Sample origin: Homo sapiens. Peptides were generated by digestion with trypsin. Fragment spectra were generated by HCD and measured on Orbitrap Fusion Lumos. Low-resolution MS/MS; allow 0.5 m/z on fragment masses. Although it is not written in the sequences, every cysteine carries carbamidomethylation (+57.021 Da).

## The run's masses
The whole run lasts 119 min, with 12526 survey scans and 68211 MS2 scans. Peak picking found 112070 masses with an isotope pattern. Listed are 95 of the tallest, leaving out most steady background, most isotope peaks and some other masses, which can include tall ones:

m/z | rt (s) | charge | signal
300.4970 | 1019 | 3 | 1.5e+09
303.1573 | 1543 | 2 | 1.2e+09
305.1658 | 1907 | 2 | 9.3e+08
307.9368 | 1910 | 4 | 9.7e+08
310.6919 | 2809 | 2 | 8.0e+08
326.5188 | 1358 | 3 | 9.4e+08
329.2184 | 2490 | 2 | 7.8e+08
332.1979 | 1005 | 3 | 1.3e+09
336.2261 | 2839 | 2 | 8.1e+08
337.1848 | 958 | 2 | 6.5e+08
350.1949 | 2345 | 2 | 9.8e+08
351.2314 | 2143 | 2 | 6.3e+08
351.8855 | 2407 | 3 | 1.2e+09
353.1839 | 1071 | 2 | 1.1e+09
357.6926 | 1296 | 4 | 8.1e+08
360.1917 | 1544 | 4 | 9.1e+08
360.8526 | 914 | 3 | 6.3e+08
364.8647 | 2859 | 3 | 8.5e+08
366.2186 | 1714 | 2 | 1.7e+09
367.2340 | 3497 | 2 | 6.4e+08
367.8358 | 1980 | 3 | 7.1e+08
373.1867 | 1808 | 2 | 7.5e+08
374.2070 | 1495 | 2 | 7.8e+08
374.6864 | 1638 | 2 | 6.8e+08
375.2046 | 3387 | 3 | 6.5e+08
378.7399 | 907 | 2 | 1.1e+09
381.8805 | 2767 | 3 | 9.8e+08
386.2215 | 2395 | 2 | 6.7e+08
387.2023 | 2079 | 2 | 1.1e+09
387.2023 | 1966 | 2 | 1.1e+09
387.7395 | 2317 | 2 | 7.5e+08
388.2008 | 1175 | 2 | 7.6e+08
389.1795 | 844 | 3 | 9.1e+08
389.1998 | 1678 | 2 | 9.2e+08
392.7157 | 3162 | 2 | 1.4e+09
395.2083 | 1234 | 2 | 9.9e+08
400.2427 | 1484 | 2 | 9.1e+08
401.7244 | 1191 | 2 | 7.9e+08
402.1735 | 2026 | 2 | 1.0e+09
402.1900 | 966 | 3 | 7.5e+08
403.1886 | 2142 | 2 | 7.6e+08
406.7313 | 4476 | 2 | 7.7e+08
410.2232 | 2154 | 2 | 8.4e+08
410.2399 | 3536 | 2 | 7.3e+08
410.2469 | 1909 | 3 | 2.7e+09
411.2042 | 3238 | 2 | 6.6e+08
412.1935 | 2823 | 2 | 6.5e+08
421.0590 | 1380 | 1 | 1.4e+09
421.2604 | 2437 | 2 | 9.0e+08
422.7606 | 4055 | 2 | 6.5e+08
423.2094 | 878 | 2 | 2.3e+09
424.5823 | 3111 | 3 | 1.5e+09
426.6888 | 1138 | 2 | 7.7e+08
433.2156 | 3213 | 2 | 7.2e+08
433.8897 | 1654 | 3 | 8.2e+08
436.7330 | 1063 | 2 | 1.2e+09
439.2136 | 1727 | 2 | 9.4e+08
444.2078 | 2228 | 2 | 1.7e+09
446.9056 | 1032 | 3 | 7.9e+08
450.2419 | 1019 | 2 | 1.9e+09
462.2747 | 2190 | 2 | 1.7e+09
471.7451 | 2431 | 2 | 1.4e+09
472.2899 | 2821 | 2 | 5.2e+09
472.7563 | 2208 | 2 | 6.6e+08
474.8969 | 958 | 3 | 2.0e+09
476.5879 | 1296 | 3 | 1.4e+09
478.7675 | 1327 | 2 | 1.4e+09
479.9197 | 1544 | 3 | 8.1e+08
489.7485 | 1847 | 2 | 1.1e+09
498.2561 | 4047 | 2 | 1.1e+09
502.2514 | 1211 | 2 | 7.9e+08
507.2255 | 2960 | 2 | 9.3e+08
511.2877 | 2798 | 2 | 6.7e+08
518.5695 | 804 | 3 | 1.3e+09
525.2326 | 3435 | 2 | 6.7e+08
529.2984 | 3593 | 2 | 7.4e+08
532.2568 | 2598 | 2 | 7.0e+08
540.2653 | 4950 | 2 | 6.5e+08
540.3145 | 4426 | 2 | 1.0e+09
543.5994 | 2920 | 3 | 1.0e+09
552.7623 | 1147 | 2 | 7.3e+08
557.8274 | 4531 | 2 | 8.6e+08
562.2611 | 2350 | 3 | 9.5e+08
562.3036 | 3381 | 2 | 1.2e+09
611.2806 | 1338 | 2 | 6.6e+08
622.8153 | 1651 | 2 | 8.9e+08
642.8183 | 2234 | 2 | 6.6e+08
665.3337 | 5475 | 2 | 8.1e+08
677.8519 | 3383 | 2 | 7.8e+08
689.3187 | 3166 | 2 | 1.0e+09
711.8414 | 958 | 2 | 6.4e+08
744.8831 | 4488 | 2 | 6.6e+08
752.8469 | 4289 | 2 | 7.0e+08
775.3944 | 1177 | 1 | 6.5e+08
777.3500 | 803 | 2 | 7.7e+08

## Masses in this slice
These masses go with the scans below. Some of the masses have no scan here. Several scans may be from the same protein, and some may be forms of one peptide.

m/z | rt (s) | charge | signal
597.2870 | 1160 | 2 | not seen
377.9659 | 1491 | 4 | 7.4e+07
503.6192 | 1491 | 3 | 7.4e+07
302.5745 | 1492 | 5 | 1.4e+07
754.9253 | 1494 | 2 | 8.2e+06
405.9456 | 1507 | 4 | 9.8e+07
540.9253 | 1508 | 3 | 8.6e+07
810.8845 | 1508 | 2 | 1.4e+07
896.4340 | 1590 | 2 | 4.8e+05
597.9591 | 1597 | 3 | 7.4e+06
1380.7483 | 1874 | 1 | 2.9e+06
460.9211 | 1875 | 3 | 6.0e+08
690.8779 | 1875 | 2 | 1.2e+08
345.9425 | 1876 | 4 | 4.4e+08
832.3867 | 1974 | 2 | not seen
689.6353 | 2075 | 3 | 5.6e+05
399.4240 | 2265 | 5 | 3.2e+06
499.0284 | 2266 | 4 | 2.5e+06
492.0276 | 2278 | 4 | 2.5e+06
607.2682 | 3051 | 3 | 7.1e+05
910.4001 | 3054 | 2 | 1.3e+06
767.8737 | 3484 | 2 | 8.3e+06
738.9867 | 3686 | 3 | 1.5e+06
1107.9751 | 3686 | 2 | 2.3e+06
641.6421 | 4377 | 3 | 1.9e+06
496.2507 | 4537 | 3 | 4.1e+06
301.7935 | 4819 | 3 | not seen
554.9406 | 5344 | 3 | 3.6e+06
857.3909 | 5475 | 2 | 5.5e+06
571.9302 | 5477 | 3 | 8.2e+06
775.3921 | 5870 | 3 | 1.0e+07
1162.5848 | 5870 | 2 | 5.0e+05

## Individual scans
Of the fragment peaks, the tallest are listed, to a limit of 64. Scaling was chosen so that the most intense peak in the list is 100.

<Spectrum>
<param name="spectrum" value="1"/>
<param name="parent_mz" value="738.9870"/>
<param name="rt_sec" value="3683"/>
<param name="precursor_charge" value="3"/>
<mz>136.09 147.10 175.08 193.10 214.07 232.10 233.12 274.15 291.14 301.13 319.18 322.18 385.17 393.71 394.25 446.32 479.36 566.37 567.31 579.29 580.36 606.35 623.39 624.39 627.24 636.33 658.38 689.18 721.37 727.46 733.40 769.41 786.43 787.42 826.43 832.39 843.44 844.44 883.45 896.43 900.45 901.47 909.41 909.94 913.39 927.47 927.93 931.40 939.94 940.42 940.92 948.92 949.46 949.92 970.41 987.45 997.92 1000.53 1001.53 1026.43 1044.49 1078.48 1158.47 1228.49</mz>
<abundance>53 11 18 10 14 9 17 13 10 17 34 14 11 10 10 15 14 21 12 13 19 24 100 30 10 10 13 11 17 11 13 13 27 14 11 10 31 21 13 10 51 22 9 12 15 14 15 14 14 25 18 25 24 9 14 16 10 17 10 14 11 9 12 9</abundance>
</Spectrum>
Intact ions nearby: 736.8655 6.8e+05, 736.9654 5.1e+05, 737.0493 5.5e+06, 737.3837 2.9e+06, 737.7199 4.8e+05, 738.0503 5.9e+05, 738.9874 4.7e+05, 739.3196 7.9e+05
Assigned peaks: y2 (322.18); y3 (479.36); y4 (566.37); y5 (623.39); y6 (786.43); y6++ (393.71); y7 (843.44); y8 (900.45); y9 (987.45); y10 (1044.49); y12 (1158.47); y20++ (948.92); b2 (175.08); b3 (232.10); b4 (319.18); b6 (579.29); b7 (636.33); b10 (913.39); b11 (970.41); b15 (1228.49); b16++ (658.38); y6-NH3 (769.41); y7-NH3 (826.43); y8-NH3 (883.45); b3-H2O (214.07); b4-H2O (301.13); a2 (147.10); a4 (291.14); Y immonium (136.09); y5 isotope (624.39); y6 isotope (787.42); y7 isotope (844.44); y8 isotope (901.47)
Top hit: SSGSPYGGGYGSGGGSGGYGSR[+0.9840]RF (prob. 75%) / SSGSPYGGGYGSGGGSGGYGSRR[+0.9840]F (prob. 10%)
Protein: Heterogeneous nuclear ribonucleoprotein A3 (HNRNPA3, P51991)

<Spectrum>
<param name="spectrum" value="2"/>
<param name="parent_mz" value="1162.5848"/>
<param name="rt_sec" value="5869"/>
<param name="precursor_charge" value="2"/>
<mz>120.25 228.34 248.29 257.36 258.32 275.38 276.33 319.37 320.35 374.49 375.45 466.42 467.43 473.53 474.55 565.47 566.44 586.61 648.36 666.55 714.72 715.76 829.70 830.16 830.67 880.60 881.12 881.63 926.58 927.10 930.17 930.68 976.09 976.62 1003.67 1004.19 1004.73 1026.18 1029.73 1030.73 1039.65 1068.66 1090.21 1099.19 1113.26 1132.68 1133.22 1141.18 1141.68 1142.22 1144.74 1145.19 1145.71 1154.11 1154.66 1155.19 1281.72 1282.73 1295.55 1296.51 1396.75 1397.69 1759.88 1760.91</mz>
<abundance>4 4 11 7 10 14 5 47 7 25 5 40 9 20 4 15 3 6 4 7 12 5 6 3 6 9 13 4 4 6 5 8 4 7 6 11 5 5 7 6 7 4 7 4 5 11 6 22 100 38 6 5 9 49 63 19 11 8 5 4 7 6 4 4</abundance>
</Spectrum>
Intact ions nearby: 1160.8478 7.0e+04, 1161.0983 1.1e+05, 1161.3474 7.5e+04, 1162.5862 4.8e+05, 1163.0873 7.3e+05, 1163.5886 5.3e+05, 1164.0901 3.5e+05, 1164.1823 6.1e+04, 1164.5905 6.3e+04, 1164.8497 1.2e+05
Assigned peaks: y2 (275.38); y3 (374.49); y4 (473.53); y5 (586.61); y6 (714.72); y7 (829.70); y9 (1029.73); y10 (1144.74); y11 (1281.72); y14++ (830.16); y15++ (880.60); y16++ (930.17); y17++ (1003.67); b2 (248.29); b3 (319.37); b4 (466.42); b5 (565.47); b6 (666.55); b12 (1396.75); b16++ (926.58); y2-H2O (257.36); y2-NH3 (258.32); F immonium (120.25); y3 isotope (375.45); b4 isotope (467.43); y4 isotope (474.55); b5 isotope (566.44); y6 isotope (715.76); y11 isotope (1282.73); b12 isotope (1397.69)
Top hit: [+43.0058]-GFAFVTFDDHDTVDKIVVQK (prob. 90%)
Protein: Heterogeneous nuclear ribonucleoprotein A3 (HNRNPA3, P51991)

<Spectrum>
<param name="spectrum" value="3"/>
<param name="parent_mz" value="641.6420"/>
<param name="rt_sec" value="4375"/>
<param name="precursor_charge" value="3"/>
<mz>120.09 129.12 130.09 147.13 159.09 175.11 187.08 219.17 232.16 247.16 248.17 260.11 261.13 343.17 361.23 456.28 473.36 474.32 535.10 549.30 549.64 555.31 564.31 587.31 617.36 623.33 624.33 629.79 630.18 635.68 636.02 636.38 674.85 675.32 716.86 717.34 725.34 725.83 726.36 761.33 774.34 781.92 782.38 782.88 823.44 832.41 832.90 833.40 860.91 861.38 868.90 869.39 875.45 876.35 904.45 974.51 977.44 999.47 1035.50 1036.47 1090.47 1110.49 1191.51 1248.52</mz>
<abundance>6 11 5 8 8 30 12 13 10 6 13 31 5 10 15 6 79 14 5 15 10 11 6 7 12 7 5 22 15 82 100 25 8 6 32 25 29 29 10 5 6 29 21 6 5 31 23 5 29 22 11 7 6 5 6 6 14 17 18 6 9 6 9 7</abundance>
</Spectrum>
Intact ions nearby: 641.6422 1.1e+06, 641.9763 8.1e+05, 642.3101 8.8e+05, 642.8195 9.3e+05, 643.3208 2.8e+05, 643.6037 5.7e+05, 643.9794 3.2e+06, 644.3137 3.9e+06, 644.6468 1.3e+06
Assigned peaks: y1 (147.13); y2 (248.17); y4 (473.36); y7 (875.45); y8 (974.51); y10++ (617.36); y11++ (674.85); y12++ (725.34); y13++ (781.92); y14++ (832.90); y15++ (860.91); b2 (260.11); b3 (361.23); b13++ (774.34); y1-H2O (129.12); y14-H2O++ (823.44); b3-H2O (343.17); a1 (175.11); a2 (232.16); precursor-H2O+++ (636.02)
Top hit: W[+15.9949]GTLTDCVVMRDPQTK (prob. 70%)
Protein: Heterogeneous nuclear ribonucleoprotein A3 (HNRNPA3, P51991), if the peptide is right

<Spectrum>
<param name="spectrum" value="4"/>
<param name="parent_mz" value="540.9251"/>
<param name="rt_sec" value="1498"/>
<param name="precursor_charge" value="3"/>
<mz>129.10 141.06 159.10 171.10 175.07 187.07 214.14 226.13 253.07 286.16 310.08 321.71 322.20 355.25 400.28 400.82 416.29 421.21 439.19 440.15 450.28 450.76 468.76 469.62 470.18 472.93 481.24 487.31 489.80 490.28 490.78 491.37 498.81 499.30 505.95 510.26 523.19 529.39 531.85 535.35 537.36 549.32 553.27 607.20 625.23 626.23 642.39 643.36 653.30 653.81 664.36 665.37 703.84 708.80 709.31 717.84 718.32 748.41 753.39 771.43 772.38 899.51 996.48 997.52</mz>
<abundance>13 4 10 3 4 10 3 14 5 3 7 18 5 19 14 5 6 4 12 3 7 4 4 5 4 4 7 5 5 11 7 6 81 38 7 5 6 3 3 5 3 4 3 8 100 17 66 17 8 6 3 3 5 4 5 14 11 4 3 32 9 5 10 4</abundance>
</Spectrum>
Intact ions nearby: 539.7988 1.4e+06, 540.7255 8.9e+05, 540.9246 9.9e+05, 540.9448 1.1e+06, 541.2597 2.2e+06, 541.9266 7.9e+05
Assigned peaks: y1 (175.07); y3 (416.29); y5 (642.39); y5++ (321.71); y6 (771.43); y7 (899.51); y7++ (450.28); y8 (996.48); y8++ (498.81); y11++ (653.30); y12++ (717.84); b2 (187.07); b5 (510.26); b6 (625.23); y6-H2O (753.39); b6-H2O (607.20); a2 (159.10); b6 isotope (626.23); y5 isotope (643.36); y6 isotope (772.38); y8 isotope (997.52)
Top hit: GEEGHDPKEPEQLR (prob. 99%)
Protein: Heterogeneous nuclear ribonucleoprotein A3 (HNRNPA3, P51991)

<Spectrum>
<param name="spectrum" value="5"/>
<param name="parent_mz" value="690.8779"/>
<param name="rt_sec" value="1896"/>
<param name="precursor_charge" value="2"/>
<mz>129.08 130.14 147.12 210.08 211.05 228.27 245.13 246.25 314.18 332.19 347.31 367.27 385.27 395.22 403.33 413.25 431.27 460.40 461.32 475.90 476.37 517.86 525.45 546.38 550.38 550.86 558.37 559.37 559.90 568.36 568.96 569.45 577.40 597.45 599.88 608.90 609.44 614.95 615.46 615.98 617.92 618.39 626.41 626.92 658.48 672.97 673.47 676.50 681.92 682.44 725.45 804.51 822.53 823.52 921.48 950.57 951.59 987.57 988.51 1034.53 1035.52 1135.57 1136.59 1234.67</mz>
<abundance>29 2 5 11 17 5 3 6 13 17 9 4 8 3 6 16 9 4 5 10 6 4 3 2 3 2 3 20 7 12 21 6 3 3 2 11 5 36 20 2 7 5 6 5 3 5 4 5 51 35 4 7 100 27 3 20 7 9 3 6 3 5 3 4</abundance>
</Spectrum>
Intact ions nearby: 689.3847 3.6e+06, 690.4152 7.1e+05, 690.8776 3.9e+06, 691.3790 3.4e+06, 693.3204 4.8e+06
Assigned peaks: y1 (147.12); y2 (246.25); y3 (347.31); y4 (460.40); y5 (597.45); y7 (725.45); y8 (822.53); y9 (950.57); y9++ (475.90); y10++ (525.45); y11++ (568.96); y12++ (626.41); b2 (245.13); b3 (332.19); b4 (431.27); b5 (559.37); b9 (921.48); b10 (1034.53); b11 (1135.57); b11++ (568.36); b12 (1234.67); y1-H2O (129.08); y2-H2O (228.27); y8-H2O (804.51); b3-H2O (314.18); b4-H2O (413.25); b12-H2O++ (608.90); precursor-H2O++ (681.92); y8 isotope (823.52); y9 isotope (951.59); b10 isotope (1035.52); b11 isotope (1136.59)
Top hit: EDSVKPGAHLTVK (prob. 99%)
Protein: Heterogeneous nuclear ribonucleoprotein A3 (HNRNPA3, P51991)

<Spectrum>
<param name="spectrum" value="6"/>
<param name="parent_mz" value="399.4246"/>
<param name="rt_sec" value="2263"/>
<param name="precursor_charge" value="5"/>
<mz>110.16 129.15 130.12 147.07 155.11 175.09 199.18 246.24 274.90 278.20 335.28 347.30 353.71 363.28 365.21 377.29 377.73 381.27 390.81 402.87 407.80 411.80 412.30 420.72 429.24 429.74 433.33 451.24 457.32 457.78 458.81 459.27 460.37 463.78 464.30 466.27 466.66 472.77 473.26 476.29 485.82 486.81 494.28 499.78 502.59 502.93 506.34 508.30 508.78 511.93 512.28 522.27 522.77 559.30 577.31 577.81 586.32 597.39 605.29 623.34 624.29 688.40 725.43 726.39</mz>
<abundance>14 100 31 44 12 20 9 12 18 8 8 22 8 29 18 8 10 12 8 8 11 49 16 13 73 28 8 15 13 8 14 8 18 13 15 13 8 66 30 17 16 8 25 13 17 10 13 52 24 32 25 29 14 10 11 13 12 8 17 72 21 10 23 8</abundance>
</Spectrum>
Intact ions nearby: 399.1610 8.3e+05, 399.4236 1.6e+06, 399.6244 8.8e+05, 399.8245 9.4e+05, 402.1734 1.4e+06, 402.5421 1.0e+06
Compared with scan 5, this peptide measures about 612.35 Da heavier. The peaks in common include that scan's y1, y2, y3, y4, y5 and y7.
Assigned peaks: y1 (147.07); y2 (246.24); y3 (347.30); y4 (460.37); y5 (597.39); y7 (725.43); y8++ (411.80); b4 (457.32); b8++ (472.77); b9++ (522.27); b10++ (586.32); b14+++ (511.93); y1-H2O (129.15); H immonium (110.16); y7 isotope (726.39)
Top hit: [+43.0058]-RAVSREDSVKPGAHLTVK (prob. 85%)
Protein: Heterogeneous nuclear ribonucleoprotein A3 (HNRNPA3, P51991)

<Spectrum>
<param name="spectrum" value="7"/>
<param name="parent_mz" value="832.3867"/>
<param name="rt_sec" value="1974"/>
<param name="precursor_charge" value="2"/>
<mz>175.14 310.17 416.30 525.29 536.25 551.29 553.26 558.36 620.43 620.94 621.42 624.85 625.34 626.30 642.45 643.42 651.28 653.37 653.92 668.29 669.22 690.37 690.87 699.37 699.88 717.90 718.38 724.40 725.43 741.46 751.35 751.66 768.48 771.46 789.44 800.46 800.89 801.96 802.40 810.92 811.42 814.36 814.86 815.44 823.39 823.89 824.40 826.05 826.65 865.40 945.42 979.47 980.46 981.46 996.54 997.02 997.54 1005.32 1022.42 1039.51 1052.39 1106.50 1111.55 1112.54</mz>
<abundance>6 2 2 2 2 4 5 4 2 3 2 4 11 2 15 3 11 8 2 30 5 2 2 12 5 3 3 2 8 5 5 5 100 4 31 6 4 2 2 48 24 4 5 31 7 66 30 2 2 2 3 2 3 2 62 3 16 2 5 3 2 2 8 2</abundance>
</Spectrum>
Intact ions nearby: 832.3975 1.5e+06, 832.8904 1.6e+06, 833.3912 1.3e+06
Relative to scan 4, the neutral mass is about 43.01 Da heavier. Recurring here: scan 4's y1, y3, y5, y6, y8, y11++ and y12++. Shifted by that mass: scan 4's b5 to 553.26, b6 to 668.29.
Assigned peaks: y1 (175.14); y3 (416.30); y5 (642.45); y6 (771.46); y8 (996.54); y9 (1111.55); y11++ (653.37); y12++ (717.90); b5 (553.26); b6 (668.29); b9 (1022.42); b5-NH3 (536.25); b6-NH3 (651.28); a5 (525.29); precursor-H2O++ (823.39); y5 isotope (643.42); b6 isotope (669.22); y9 isotope (1112.54)
Top hit: [+43.0058]-GEEGHDPKEPEQLR (prob. 75%)
Protein: Heterogeneous nuclear ribonucleoprotein A3 (HNRNPA3, P51991), if the peptide is right

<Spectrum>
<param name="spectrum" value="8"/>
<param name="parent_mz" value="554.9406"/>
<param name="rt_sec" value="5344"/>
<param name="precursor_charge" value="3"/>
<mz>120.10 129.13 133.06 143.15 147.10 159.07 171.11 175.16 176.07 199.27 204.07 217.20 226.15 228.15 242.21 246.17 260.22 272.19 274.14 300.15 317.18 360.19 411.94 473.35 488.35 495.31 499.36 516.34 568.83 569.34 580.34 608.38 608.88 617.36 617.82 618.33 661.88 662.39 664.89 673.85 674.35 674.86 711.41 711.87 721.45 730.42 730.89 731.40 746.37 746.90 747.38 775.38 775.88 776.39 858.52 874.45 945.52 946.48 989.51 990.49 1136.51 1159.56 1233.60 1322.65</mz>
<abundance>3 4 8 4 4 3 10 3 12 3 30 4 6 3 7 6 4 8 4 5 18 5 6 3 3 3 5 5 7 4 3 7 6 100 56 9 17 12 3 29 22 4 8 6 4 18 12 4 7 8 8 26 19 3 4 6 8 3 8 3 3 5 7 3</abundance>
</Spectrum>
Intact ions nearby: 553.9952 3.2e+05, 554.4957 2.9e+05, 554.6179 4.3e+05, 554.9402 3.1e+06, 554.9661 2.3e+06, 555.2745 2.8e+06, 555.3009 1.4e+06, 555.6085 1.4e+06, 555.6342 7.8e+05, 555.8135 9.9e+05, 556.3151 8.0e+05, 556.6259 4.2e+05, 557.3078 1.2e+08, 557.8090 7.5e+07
Assigned peaks: y1 (175.16); y4 (516.34); y5 (617.36); y6 (746.37); y7 (874.45); y8 (989.51); y8++ (495.31); y9 (1136.51); y9++ (568.83); y10 (1233.60); y11++ (673.85); y12++ (730.42); b1 (204.07); b2 (317.18); b5 (674.35); y10-H2O++ (608.38); y11-H2O++ (664.89); y12-H2O++ (721.45); a1 (176.07); F immonium (120.10); y8 isotope (990.49)
Top hit: [+43.0058]-CILPFDKETGFHR (prob. 90%)
Protein: SRA stem-loop-interacting RNA-binding protein, mitochondrial (SLIRP, Q9GZT3)

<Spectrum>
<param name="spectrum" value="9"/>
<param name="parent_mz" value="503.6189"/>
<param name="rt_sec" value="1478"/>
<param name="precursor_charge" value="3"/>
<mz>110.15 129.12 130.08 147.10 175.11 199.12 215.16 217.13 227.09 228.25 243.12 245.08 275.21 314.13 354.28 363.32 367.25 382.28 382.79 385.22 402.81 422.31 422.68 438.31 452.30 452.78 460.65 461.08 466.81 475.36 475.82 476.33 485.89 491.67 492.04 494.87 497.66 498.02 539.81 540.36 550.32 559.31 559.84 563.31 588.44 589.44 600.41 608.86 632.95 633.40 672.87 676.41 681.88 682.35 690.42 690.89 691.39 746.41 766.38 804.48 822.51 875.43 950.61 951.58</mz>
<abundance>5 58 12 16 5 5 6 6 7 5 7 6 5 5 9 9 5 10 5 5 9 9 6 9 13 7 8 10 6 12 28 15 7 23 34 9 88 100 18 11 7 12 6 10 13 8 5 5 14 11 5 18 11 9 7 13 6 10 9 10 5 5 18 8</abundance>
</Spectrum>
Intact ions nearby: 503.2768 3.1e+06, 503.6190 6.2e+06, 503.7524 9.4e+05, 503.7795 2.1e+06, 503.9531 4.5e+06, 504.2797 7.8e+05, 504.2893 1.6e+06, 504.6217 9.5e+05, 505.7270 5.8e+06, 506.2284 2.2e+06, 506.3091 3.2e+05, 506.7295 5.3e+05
Compared with scan 5, the neutral mass is about 128.09 Da heavier. Shared peaks include scan 5's b2, b5 and y1. Shifted by that mass, divided by the ion's charge: that scan's y3 to 475.36 (y4 here), y4 to 588.44 (y5 here), y8 to 950.61 (y9 here), y9++ to 539.81 (y10++ here), y11++ to 632.95 (y12++ here).
Assigned peaks: y1 (147.10); y2 (275.21); y4 (475.36); y5 (588.44); y6++ (363.32); y9 (950.61); y9++ (475.82); y10++ (539.81); y12++ (632.95); y12+++ (422.31); y13++ (690.89); b2 (245.08); b5 (559.31); y1-H2O (129.12); y9-H2O++ (466.81); b2-H2O (227.09); b3-H2O (314.13); b8-H2O (766.38); b9-H2O++ (452.30); b12-H2O++ (608.86); b13-H2O++ (672.87); a2 (217.13); b9++ or y13+++ (461.08); precursor-H2O+++ (498.02); H immonium (110.15); y9 isotope (951.58)
Top hit: EDSVKPGAHLTVKK (prob. 99%)
Protein: Heterogeneous nuclear ribonucleoprotein A3 (HNRNPA3, P51991)

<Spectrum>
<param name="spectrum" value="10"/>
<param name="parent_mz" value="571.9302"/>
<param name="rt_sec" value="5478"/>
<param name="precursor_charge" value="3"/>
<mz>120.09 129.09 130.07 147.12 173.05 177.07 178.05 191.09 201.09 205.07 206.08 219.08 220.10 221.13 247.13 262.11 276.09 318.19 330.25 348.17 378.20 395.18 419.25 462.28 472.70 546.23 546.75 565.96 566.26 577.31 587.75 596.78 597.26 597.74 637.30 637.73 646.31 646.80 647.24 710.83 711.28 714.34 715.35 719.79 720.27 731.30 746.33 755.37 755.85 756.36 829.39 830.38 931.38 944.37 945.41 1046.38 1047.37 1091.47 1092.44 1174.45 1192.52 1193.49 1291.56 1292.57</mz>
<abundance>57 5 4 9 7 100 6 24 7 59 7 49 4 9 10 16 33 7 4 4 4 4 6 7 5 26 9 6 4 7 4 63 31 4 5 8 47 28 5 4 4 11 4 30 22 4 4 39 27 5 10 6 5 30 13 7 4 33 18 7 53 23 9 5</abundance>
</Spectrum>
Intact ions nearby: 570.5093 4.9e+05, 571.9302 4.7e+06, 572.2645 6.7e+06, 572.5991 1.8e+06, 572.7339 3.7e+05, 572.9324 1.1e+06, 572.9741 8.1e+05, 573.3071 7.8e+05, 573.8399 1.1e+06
Assigned peaks: y1 (147.12); y2 (262.11); y4 (462.28); y5 (577.31); y6 (714.34); y7 (829.39); y8 (944.37); y8++ (472.70); y9 (1091.47); y9++ (546.23); y10 (1192.52); y10++ (596.78); y11 (1291.56); y11++ (646.31); y12++ (719.79); y13++ (755.37); b2 (205.07); b3 (276.09); y1-H2O (129.09); y10-H2O (1174.45); y10-H2O++ (587.75); y11-H2O++ (637.30); y12-H2O++ (710.83); y13-H2O++ (746.33); a2 (177.07); a4 (395.18); precursor-H2O+++ (565.96); F immonium (120.09); y6 isotope (715.35); y7 isotope (830.38); y8 isotope (945.41); y9 isotope (1092.44); y10 isotope (1193.49); y11 isotope (1292.57)
Top hit: GFAFVTFDDHDTVDK (prob. 99%)
Protein: Heterogeneous nuclear ribonucleoprotein A3 (HNRNPA3, P51991)

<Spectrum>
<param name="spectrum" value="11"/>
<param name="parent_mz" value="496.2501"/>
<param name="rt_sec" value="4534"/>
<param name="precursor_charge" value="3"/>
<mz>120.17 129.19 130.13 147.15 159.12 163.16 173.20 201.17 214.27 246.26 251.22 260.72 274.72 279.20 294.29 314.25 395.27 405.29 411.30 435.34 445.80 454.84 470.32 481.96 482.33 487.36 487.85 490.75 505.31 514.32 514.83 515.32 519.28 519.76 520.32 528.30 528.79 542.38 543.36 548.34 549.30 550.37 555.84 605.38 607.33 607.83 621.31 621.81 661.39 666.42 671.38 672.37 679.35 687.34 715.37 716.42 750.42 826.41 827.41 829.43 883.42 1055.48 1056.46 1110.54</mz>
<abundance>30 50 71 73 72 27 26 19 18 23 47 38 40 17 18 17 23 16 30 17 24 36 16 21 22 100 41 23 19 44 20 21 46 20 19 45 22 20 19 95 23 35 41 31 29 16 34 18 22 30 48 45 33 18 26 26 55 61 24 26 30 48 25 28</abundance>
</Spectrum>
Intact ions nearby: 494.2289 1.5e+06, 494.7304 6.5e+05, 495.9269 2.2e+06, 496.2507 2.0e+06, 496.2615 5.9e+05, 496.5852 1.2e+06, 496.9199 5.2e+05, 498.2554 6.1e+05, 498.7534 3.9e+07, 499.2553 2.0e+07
Assigned peaks: y1 (147.15); y2 (246.26); y5 (666.42); y6 (826.41); y7++ (470.32); b2 (314.25); b4 (548.34); b5 (661.39); b7++ (454.84); b8 (1055.48); b8++ (528.30); b9++ (621.31); y1-H2O (129.19); b7-H2O++ (445.80); a1 (130.13); b4++ or b6+++ (274.72); b3 or b6++ (411.30); F immonium (120.17); W immonium (159.12); b4 isotope (549.30); y6 isotope (827.41); b8 isotope (1056.46)
Top hit: [+43.0058]-NRPHICSFWVK (prob. 80%)
Protein: Pre-mRNA-splicing factor RBM22 (RBM22, Q9NW64), if the peptide is right

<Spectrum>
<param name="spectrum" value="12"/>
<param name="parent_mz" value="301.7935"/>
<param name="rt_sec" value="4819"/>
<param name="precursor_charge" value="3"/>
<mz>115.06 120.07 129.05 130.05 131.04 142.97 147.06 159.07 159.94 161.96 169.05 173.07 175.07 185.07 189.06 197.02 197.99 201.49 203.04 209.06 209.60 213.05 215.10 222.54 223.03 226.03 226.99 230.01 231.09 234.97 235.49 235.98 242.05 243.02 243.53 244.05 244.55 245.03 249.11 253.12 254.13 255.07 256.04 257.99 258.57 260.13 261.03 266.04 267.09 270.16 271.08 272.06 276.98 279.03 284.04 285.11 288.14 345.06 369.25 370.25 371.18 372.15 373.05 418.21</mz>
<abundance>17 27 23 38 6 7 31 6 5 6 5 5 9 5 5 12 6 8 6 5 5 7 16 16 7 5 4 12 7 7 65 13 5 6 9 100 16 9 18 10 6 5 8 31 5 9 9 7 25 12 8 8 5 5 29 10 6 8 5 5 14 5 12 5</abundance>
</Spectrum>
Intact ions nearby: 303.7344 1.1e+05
Assigned peaks: none
Top hit: none found

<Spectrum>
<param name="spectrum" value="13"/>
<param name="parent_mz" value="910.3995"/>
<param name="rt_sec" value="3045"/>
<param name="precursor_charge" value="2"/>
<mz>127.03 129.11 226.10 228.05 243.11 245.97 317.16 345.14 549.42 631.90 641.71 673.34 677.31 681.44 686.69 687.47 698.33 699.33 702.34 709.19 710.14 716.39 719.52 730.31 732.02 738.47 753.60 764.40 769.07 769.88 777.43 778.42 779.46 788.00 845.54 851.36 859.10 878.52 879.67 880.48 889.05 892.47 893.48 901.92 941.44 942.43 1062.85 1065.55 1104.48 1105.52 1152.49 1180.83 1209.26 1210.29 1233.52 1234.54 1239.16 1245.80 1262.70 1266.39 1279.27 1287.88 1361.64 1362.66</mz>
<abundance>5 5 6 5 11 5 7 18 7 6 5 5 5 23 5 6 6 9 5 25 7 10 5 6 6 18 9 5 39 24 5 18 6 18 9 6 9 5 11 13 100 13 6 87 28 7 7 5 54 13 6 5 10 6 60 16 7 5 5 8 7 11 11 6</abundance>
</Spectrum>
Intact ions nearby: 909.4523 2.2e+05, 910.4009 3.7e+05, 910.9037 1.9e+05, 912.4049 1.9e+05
Assigned peaks: y4 (549.42); y5 (677.31); y6 (778.42); y7 (941.44); y8 (1104.48); y9 (1233.52); y10 (1361.64); y10++ (681.44); y11++ (738.47); y12++ (788.00); y13++ (845.54); b2 (245.97); b3 (345.14); b6 (716.39); b2-H2O (228.05); b6-H2O (698.33); b6-NH3 (699.33); a3 (317.16); a7 (851.36); y6 isotope (779.46); y7 isotope (942.43); y8 isotope (1105.52); y9 isotope (1234.54); y10 isotope (1362.66)
Top hit: [+43.0058]-SDVNKEYYTQNMER (prob. 85%)
Protein: Pre-mRNA-splicing factor RBM22 (RBM22, Q9NW64)

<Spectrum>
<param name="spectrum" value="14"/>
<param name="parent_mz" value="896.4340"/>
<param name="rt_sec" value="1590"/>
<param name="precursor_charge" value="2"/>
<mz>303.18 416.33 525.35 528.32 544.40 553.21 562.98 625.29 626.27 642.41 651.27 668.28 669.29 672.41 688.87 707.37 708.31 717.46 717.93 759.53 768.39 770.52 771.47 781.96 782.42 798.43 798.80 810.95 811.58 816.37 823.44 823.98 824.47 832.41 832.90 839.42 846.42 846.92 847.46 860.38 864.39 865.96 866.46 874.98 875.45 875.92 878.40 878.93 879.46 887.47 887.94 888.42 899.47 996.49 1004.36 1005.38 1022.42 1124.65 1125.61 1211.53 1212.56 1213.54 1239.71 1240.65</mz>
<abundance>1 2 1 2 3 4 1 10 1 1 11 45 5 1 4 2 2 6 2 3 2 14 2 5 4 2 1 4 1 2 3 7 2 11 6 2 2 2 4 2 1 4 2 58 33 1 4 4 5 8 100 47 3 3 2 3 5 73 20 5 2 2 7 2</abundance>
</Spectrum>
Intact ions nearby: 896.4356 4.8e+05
Assigned peaks: y3 (416.33); y4 (544.40); y6 (770.52); y7 (899.47); y9 (1124.65); y10 (1239.71); y12++ (717.46); y13++ (781.96); y14++ (846.42); b5 (553.21); b6 (668.28); b9 (1022.42); b14++ (823.44); b6-NH3 (651.27); b8-H2O (875.45); b9-NH3 (1005.38); precursor-H2O++ (887.47); b6 isotope (669.29); y6 isotope (771.47); y9 isotope (1125.61); y10 isotope (1240.65)
Top hit: [+43.0058]-GEEGHDPKEPEQLRK (prob. 85%)
Protein: Heterogeneous nuclear ribonucleoprotein A3 (HNRNPA3, P51991)

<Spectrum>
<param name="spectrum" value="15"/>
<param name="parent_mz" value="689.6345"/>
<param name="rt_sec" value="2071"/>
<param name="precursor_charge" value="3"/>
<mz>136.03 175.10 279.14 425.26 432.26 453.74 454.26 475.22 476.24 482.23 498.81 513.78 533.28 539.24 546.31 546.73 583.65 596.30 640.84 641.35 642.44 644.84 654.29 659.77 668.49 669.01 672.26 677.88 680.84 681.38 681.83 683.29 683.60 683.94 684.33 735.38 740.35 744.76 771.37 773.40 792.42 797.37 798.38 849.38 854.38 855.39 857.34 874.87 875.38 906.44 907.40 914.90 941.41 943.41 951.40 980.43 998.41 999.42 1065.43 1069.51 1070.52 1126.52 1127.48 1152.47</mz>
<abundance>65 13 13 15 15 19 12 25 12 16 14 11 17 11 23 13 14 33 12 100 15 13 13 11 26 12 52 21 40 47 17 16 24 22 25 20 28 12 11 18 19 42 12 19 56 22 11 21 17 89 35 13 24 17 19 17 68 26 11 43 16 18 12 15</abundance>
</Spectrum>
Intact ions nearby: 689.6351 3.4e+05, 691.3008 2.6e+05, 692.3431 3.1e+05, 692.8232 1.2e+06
Assigned peaks: y1 (175.10); y4 (482.23); y5 (539.24); y6 (596.30); y7 (683.29); y8 (740.35); y9 (797.37); y10 (854.38); y11 (941.41); y12 (998.41); b5 (475.22); b7 (735.38); b8 (792.42); b9 (849.38); b9++ (425.26); b10 (906.44); b10++ (453.74); b11 (1069.51); b12 (1126.52); b20++ (874.87); y12-H2O (980.43); Y immonium (136.03); y9 isotope (798.38); y10 isotope (855.39); b10 isotope (907.40); y12 isotope (999.42); b11 isotope (1070.52); b12 isotope (1127.48)
Top hit: RSSGSPYGGGYGSGGGSGGYGSR (prob. 99%)
Protein: Heterogeneous nuclear ribonucleoprotein A3 (HNRNPA3, P51991)

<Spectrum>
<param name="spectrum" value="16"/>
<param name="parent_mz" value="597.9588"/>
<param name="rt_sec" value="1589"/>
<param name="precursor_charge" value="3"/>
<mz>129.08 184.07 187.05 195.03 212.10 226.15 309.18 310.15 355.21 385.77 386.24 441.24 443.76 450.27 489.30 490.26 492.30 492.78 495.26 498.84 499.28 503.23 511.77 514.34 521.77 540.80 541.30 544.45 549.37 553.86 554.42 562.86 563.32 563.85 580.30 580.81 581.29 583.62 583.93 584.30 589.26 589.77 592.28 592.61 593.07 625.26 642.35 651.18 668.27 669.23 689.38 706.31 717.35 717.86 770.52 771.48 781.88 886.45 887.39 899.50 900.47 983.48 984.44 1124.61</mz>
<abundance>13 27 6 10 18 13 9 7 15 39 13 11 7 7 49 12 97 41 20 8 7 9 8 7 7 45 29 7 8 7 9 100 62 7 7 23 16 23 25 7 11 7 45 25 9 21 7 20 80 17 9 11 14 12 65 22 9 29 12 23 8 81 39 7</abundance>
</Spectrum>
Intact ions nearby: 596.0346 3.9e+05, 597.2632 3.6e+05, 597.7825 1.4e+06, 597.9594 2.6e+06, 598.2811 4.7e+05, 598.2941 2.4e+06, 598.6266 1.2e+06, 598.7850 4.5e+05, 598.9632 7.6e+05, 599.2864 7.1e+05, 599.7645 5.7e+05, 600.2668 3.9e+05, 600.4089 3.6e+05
Same neutral mass as scan 14, at another charge and at about the same time. The peaks in common include that scan's b6, y4, y6, y7, y9, y12++ and y13++.
Assigned peaks: y4 (544.45); y6 (770.52); y6++ (385.77); y7 (899.50); y7++ (450.27); y8++ (514.34); y9 (1124.61); y9++ (562.86); y12++ (717.35); y13++ (781.88); y13+++ (521.77); b6 (668.27); b9++ (511.77); y1-H2O (129.08); y9-H2O++ (553.86); b2-H2O (212.10); precursor-H2O+++ (592.28); b6 isotope (669.23); y6 isotope (771.48); y7 isotope (900.47)
Top hit: [+43.0058]-GEEGHDPKEPEQLRK (prob. 70%)
Protein: Heterogeneous nuclear ribonucleoprotein A3 (HNRNPA3, P51991), if the peptide is right

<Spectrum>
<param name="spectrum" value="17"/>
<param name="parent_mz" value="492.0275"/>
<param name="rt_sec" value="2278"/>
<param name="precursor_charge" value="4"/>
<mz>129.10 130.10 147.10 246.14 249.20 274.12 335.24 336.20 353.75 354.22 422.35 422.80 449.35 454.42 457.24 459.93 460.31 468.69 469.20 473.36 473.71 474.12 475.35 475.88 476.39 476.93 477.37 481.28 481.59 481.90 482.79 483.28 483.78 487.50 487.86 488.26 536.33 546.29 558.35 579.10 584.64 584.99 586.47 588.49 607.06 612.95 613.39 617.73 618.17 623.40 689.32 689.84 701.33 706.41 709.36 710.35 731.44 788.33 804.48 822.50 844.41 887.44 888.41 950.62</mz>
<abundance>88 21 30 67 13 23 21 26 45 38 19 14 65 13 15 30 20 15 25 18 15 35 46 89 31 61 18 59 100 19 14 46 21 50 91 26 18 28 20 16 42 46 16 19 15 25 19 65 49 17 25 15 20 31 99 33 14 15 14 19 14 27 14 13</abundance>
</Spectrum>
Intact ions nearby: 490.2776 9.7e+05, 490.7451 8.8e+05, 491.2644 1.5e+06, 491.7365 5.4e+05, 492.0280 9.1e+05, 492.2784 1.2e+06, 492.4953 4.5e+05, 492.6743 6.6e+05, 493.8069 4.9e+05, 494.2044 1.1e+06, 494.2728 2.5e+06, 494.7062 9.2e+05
Compared with scan 9, this peptide measures about 456.25 Da heavier. Recurring here: scan 9's y1, y4, y5, y9 and y9++. Shifted by that mass: that scan's b2 to 701.33 (b6 here).
Assigned peaks: y1 (147.10); y4 (475.35); y5 (588.49); y9 (950.62); y9++ (475.88); y17+++ (617.73); b4 (457.24); b5 (586.47); b6 (701.33); b7 (788.33); b8 (887.44); b13++ (689.32); y1-H2O (129.10); y16+++ or b11++ (584.99); precursor-H2O++++ (487.86); b8 isotope (888.41)
Top hit: [+43.0058]-AVSREDSVKPGAHLTVKK (prob. 85%)
Protein: Heterogeneous nuclear ribonucleoprotein A3 (HNRNPA3, P51991)

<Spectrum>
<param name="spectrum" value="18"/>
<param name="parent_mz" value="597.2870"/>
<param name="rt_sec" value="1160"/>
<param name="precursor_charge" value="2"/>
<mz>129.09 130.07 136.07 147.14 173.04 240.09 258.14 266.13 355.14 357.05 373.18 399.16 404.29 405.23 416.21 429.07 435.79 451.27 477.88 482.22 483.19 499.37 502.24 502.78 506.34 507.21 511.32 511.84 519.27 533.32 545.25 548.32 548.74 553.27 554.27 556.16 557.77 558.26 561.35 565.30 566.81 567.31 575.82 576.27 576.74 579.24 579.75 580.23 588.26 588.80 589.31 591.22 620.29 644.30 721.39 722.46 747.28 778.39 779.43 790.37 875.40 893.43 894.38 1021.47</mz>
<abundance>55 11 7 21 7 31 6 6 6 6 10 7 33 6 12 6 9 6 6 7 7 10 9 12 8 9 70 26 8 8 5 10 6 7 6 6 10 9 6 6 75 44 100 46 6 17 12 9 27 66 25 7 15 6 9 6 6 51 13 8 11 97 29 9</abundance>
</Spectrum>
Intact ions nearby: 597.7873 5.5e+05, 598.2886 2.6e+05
Assigned peaks: y1 (147.14); y4 (404.29); y5 (519.27); y6 (620.29); y7 (721.39); y8 (778.39); y9 (893.43); y10 (1021.47); y10++ (511.32); b1 (173.04); b3 (416.21); b7 (790.37); y1-H2O (129.09); y9-H2O (875.40); b3-NH3 (399.16); b5-H2O (556.16); y5-NH3 or y10-H2O++ (502.24); precursor-H2O++ (588.26); y4 isotope (405.23); y8 isotope (779.43); y9 isotope (894.38)
Top hit: [+43.0058]-EKDGTTDSGIK (prob. 85%)
Protein: Pre-mRNA-splicing factor RBM22 (RBM22, Q9NW64)

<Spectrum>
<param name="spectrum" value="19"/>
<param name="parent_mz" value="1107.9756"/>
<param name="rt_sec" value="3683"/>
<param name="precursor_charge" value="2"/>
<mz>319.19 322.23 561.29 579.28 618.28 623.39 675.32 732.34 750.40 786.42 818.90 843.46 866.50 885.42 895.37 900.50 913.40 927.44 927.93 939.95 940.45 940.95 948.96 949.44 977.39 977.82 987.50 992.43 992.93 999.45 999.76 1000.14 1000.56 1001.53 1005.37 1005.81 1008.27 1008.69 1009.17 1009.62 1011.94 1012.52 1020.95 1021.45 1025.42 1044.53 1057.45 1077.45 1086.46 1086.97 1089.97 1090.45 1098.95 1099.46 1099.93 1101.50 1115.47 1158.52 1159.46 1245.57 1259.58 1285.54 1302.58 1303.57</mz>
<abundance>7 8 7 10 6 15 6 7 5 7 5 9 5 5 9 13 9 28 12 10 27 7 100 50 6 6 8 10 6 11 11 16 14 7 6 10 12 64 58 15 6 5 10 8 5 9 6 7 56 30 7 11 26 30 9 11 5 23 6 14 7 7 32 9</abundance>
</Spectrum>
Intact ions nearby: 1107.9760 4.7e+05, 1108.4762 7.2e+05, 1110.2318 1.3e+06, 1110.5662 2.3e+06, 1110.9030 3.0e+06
Assigned peaks: y2 (322.23); y6 (786.42); y7 (843.46); y9 (987.50); y10 (1044.53); y11 (1101.50); y12 (1158.52); y13 (1245.57); y14 (1302.58); y18++ (818.90); y20++ (948.96); y21++ (992.43); y22++ (1020.95); b4 (319.19); b6 (579.28); b9 (750.40); b10 (913.40); b12 (1057.45); b23++ (1025.42); y14-NH3 (1285.54); y20-H2O++ (939.95); y22-H2O++ (1011.94); b6-H2O (561.29); b7-H2O (618.28); b8-H2O (675.32); b9-H2O (732.34); b10-H2O (895.37); a10 (885.42); a13 (1086.46); y5 or y13++ (623.39); y8 or y19++ (900.50); precursor-H2O++ (1099.46); y12 isotope (1159.46); y14 isotope (1303.57)
Top hit: SSGSPYGGGYGSGGGSGGYGSR[+0.9840]RF (prob. 55%) / SSGSPYGGGYGSGGGSGGYGSRR[+0.9840]F (prob. 35%)
Protein: Heterogeneous nuclear ribonucleoprotein A3 (HNRNPA3, P51991)

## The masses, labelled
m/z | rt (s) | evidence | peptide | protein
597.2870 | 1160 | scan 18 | [+43.0058]-EKDGTTDSGIK | RBM22
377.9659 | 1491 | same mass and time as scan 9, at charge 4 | EDSVKPGAHLTVKK | HNRNPA3
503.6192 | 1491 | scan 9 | EDSVKPGAHLTVKK | HNRNPA3
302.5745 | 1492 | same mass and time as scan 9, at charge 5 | EDSVKPGAHLTVKK | HNRNPA3
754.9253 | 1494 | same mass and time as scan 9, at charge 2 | EDSVKPGAHLTVKK | HNRNPA3
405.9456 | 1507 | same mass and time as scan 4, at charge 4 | GEEGHDPKEPEQLR | HNRNPA3
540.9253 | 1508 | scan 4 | GEEGHDPKEPEQLR | HNRNPA3
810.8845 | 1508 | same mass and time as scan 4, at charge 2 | GEEGHDPKEPEQLR | HNRNPA3
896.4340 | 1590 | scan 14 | [+43.0058]-GEEGHDPKEPEQLRK | HNRNPA3
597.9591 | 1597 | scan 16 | [+43.0058]-GEEGHDPKEPEQLRK (uncertain) | HNRNPA3, if the peptide is right
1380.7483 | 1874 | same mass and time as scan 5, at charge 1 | EDSVKPGAHLTVK | HNRNPA3
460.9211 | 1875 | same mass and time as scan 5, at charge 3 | EDSVKPGAHLTVK | HNRNPA3
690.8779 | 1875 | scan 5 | EDSVKPGAHLTVK | HNRNPA3
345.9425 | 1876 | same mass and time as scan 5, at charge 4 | EDSVKPGAHLTVK | HNRNPA3
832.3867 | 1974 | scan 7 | [+43.0058]-GEEGHDPKEPEQLR (uncertain) | HNRNPA3, if the peptide is right
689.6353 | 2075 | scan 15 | RSSGSPYGGGYGSGGGSGGYGSR | HNRNPA3
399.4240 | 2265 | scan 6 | [+43.0058]-RAVSREDSVKPGAHLTVK | HNRNPA3
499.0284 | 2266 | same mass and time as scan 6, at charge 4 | [+43.0058]-RAVSREDSVKPGAHLTVK | HNRNPA3
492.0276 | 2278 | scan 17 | [+43.0058]-AVSREDSVKPGAHLTVKK | HNRNPA3
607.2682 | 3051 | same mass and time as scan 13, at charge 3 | [+43.0058]-SDVNKEYYTQNMER | RBM22
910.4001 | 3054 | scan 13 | [+43.0058]-SDVNKEYYTQNMER | RBM22
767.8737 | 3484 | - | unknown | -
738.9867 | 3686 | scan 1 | SSGSPYGGGYGSGGGSGGYGSR[+0.9840]RF (site uncertain) | HNRNPA3
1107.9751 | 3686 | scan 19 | SSGSPYGGGYGSGGGSGGYGSR[+0.9840]RF (site uncertain) | HNRNPA3
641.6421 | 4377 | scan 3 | W[+15.9949]GTLTDCVVMRDPQTK (uncertain) | HNRNPA3, if the peptide is right
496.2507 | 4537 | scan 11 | [+43.0058]-NRPHICSFWVK (uncertain) | RBM22, if the peptide is right
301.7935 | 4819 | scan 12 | unknown | -
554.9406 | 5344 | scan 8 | [+43.0058]-CILPFDKETGFHR | SLIRP
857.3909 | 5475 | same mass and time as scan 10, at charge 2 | GFAFVTFDDHDTVDK | HNRNPA3
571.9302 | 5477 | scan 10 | GFAFVTFDDHDTVDK | HNRNPA3
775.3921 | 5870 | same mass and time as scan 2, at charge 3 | [+43.0058]-GFAFVTFDDHDTVDKIVVQK | HNRNPA3
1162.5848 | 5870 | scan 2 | [+43.0058]-GFAFVTFDDHDTVDKIVVQK | HNRNPA3

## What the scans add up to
- Scans 1, 2, 4, 5, 6, 9, 10, 14, 15, 17 and 19: 10 peptides of Heterogeneous nuclear ribonucleoprotein A3 (HNRNPA3, P51991). These scans cover residues 22-36, 109-127, 168-187 and 354-378 of its 378 residues. Scans 3, 7 and 16 may belong here too.
- Scans 13 and 18: 2 peptides of Pre-mRNA-splicing factor RBM22 (RBM22, Q9NW64). These scans cover residues 110-123 and 314-324 of its 420 residues. Scan 11 may belong here too.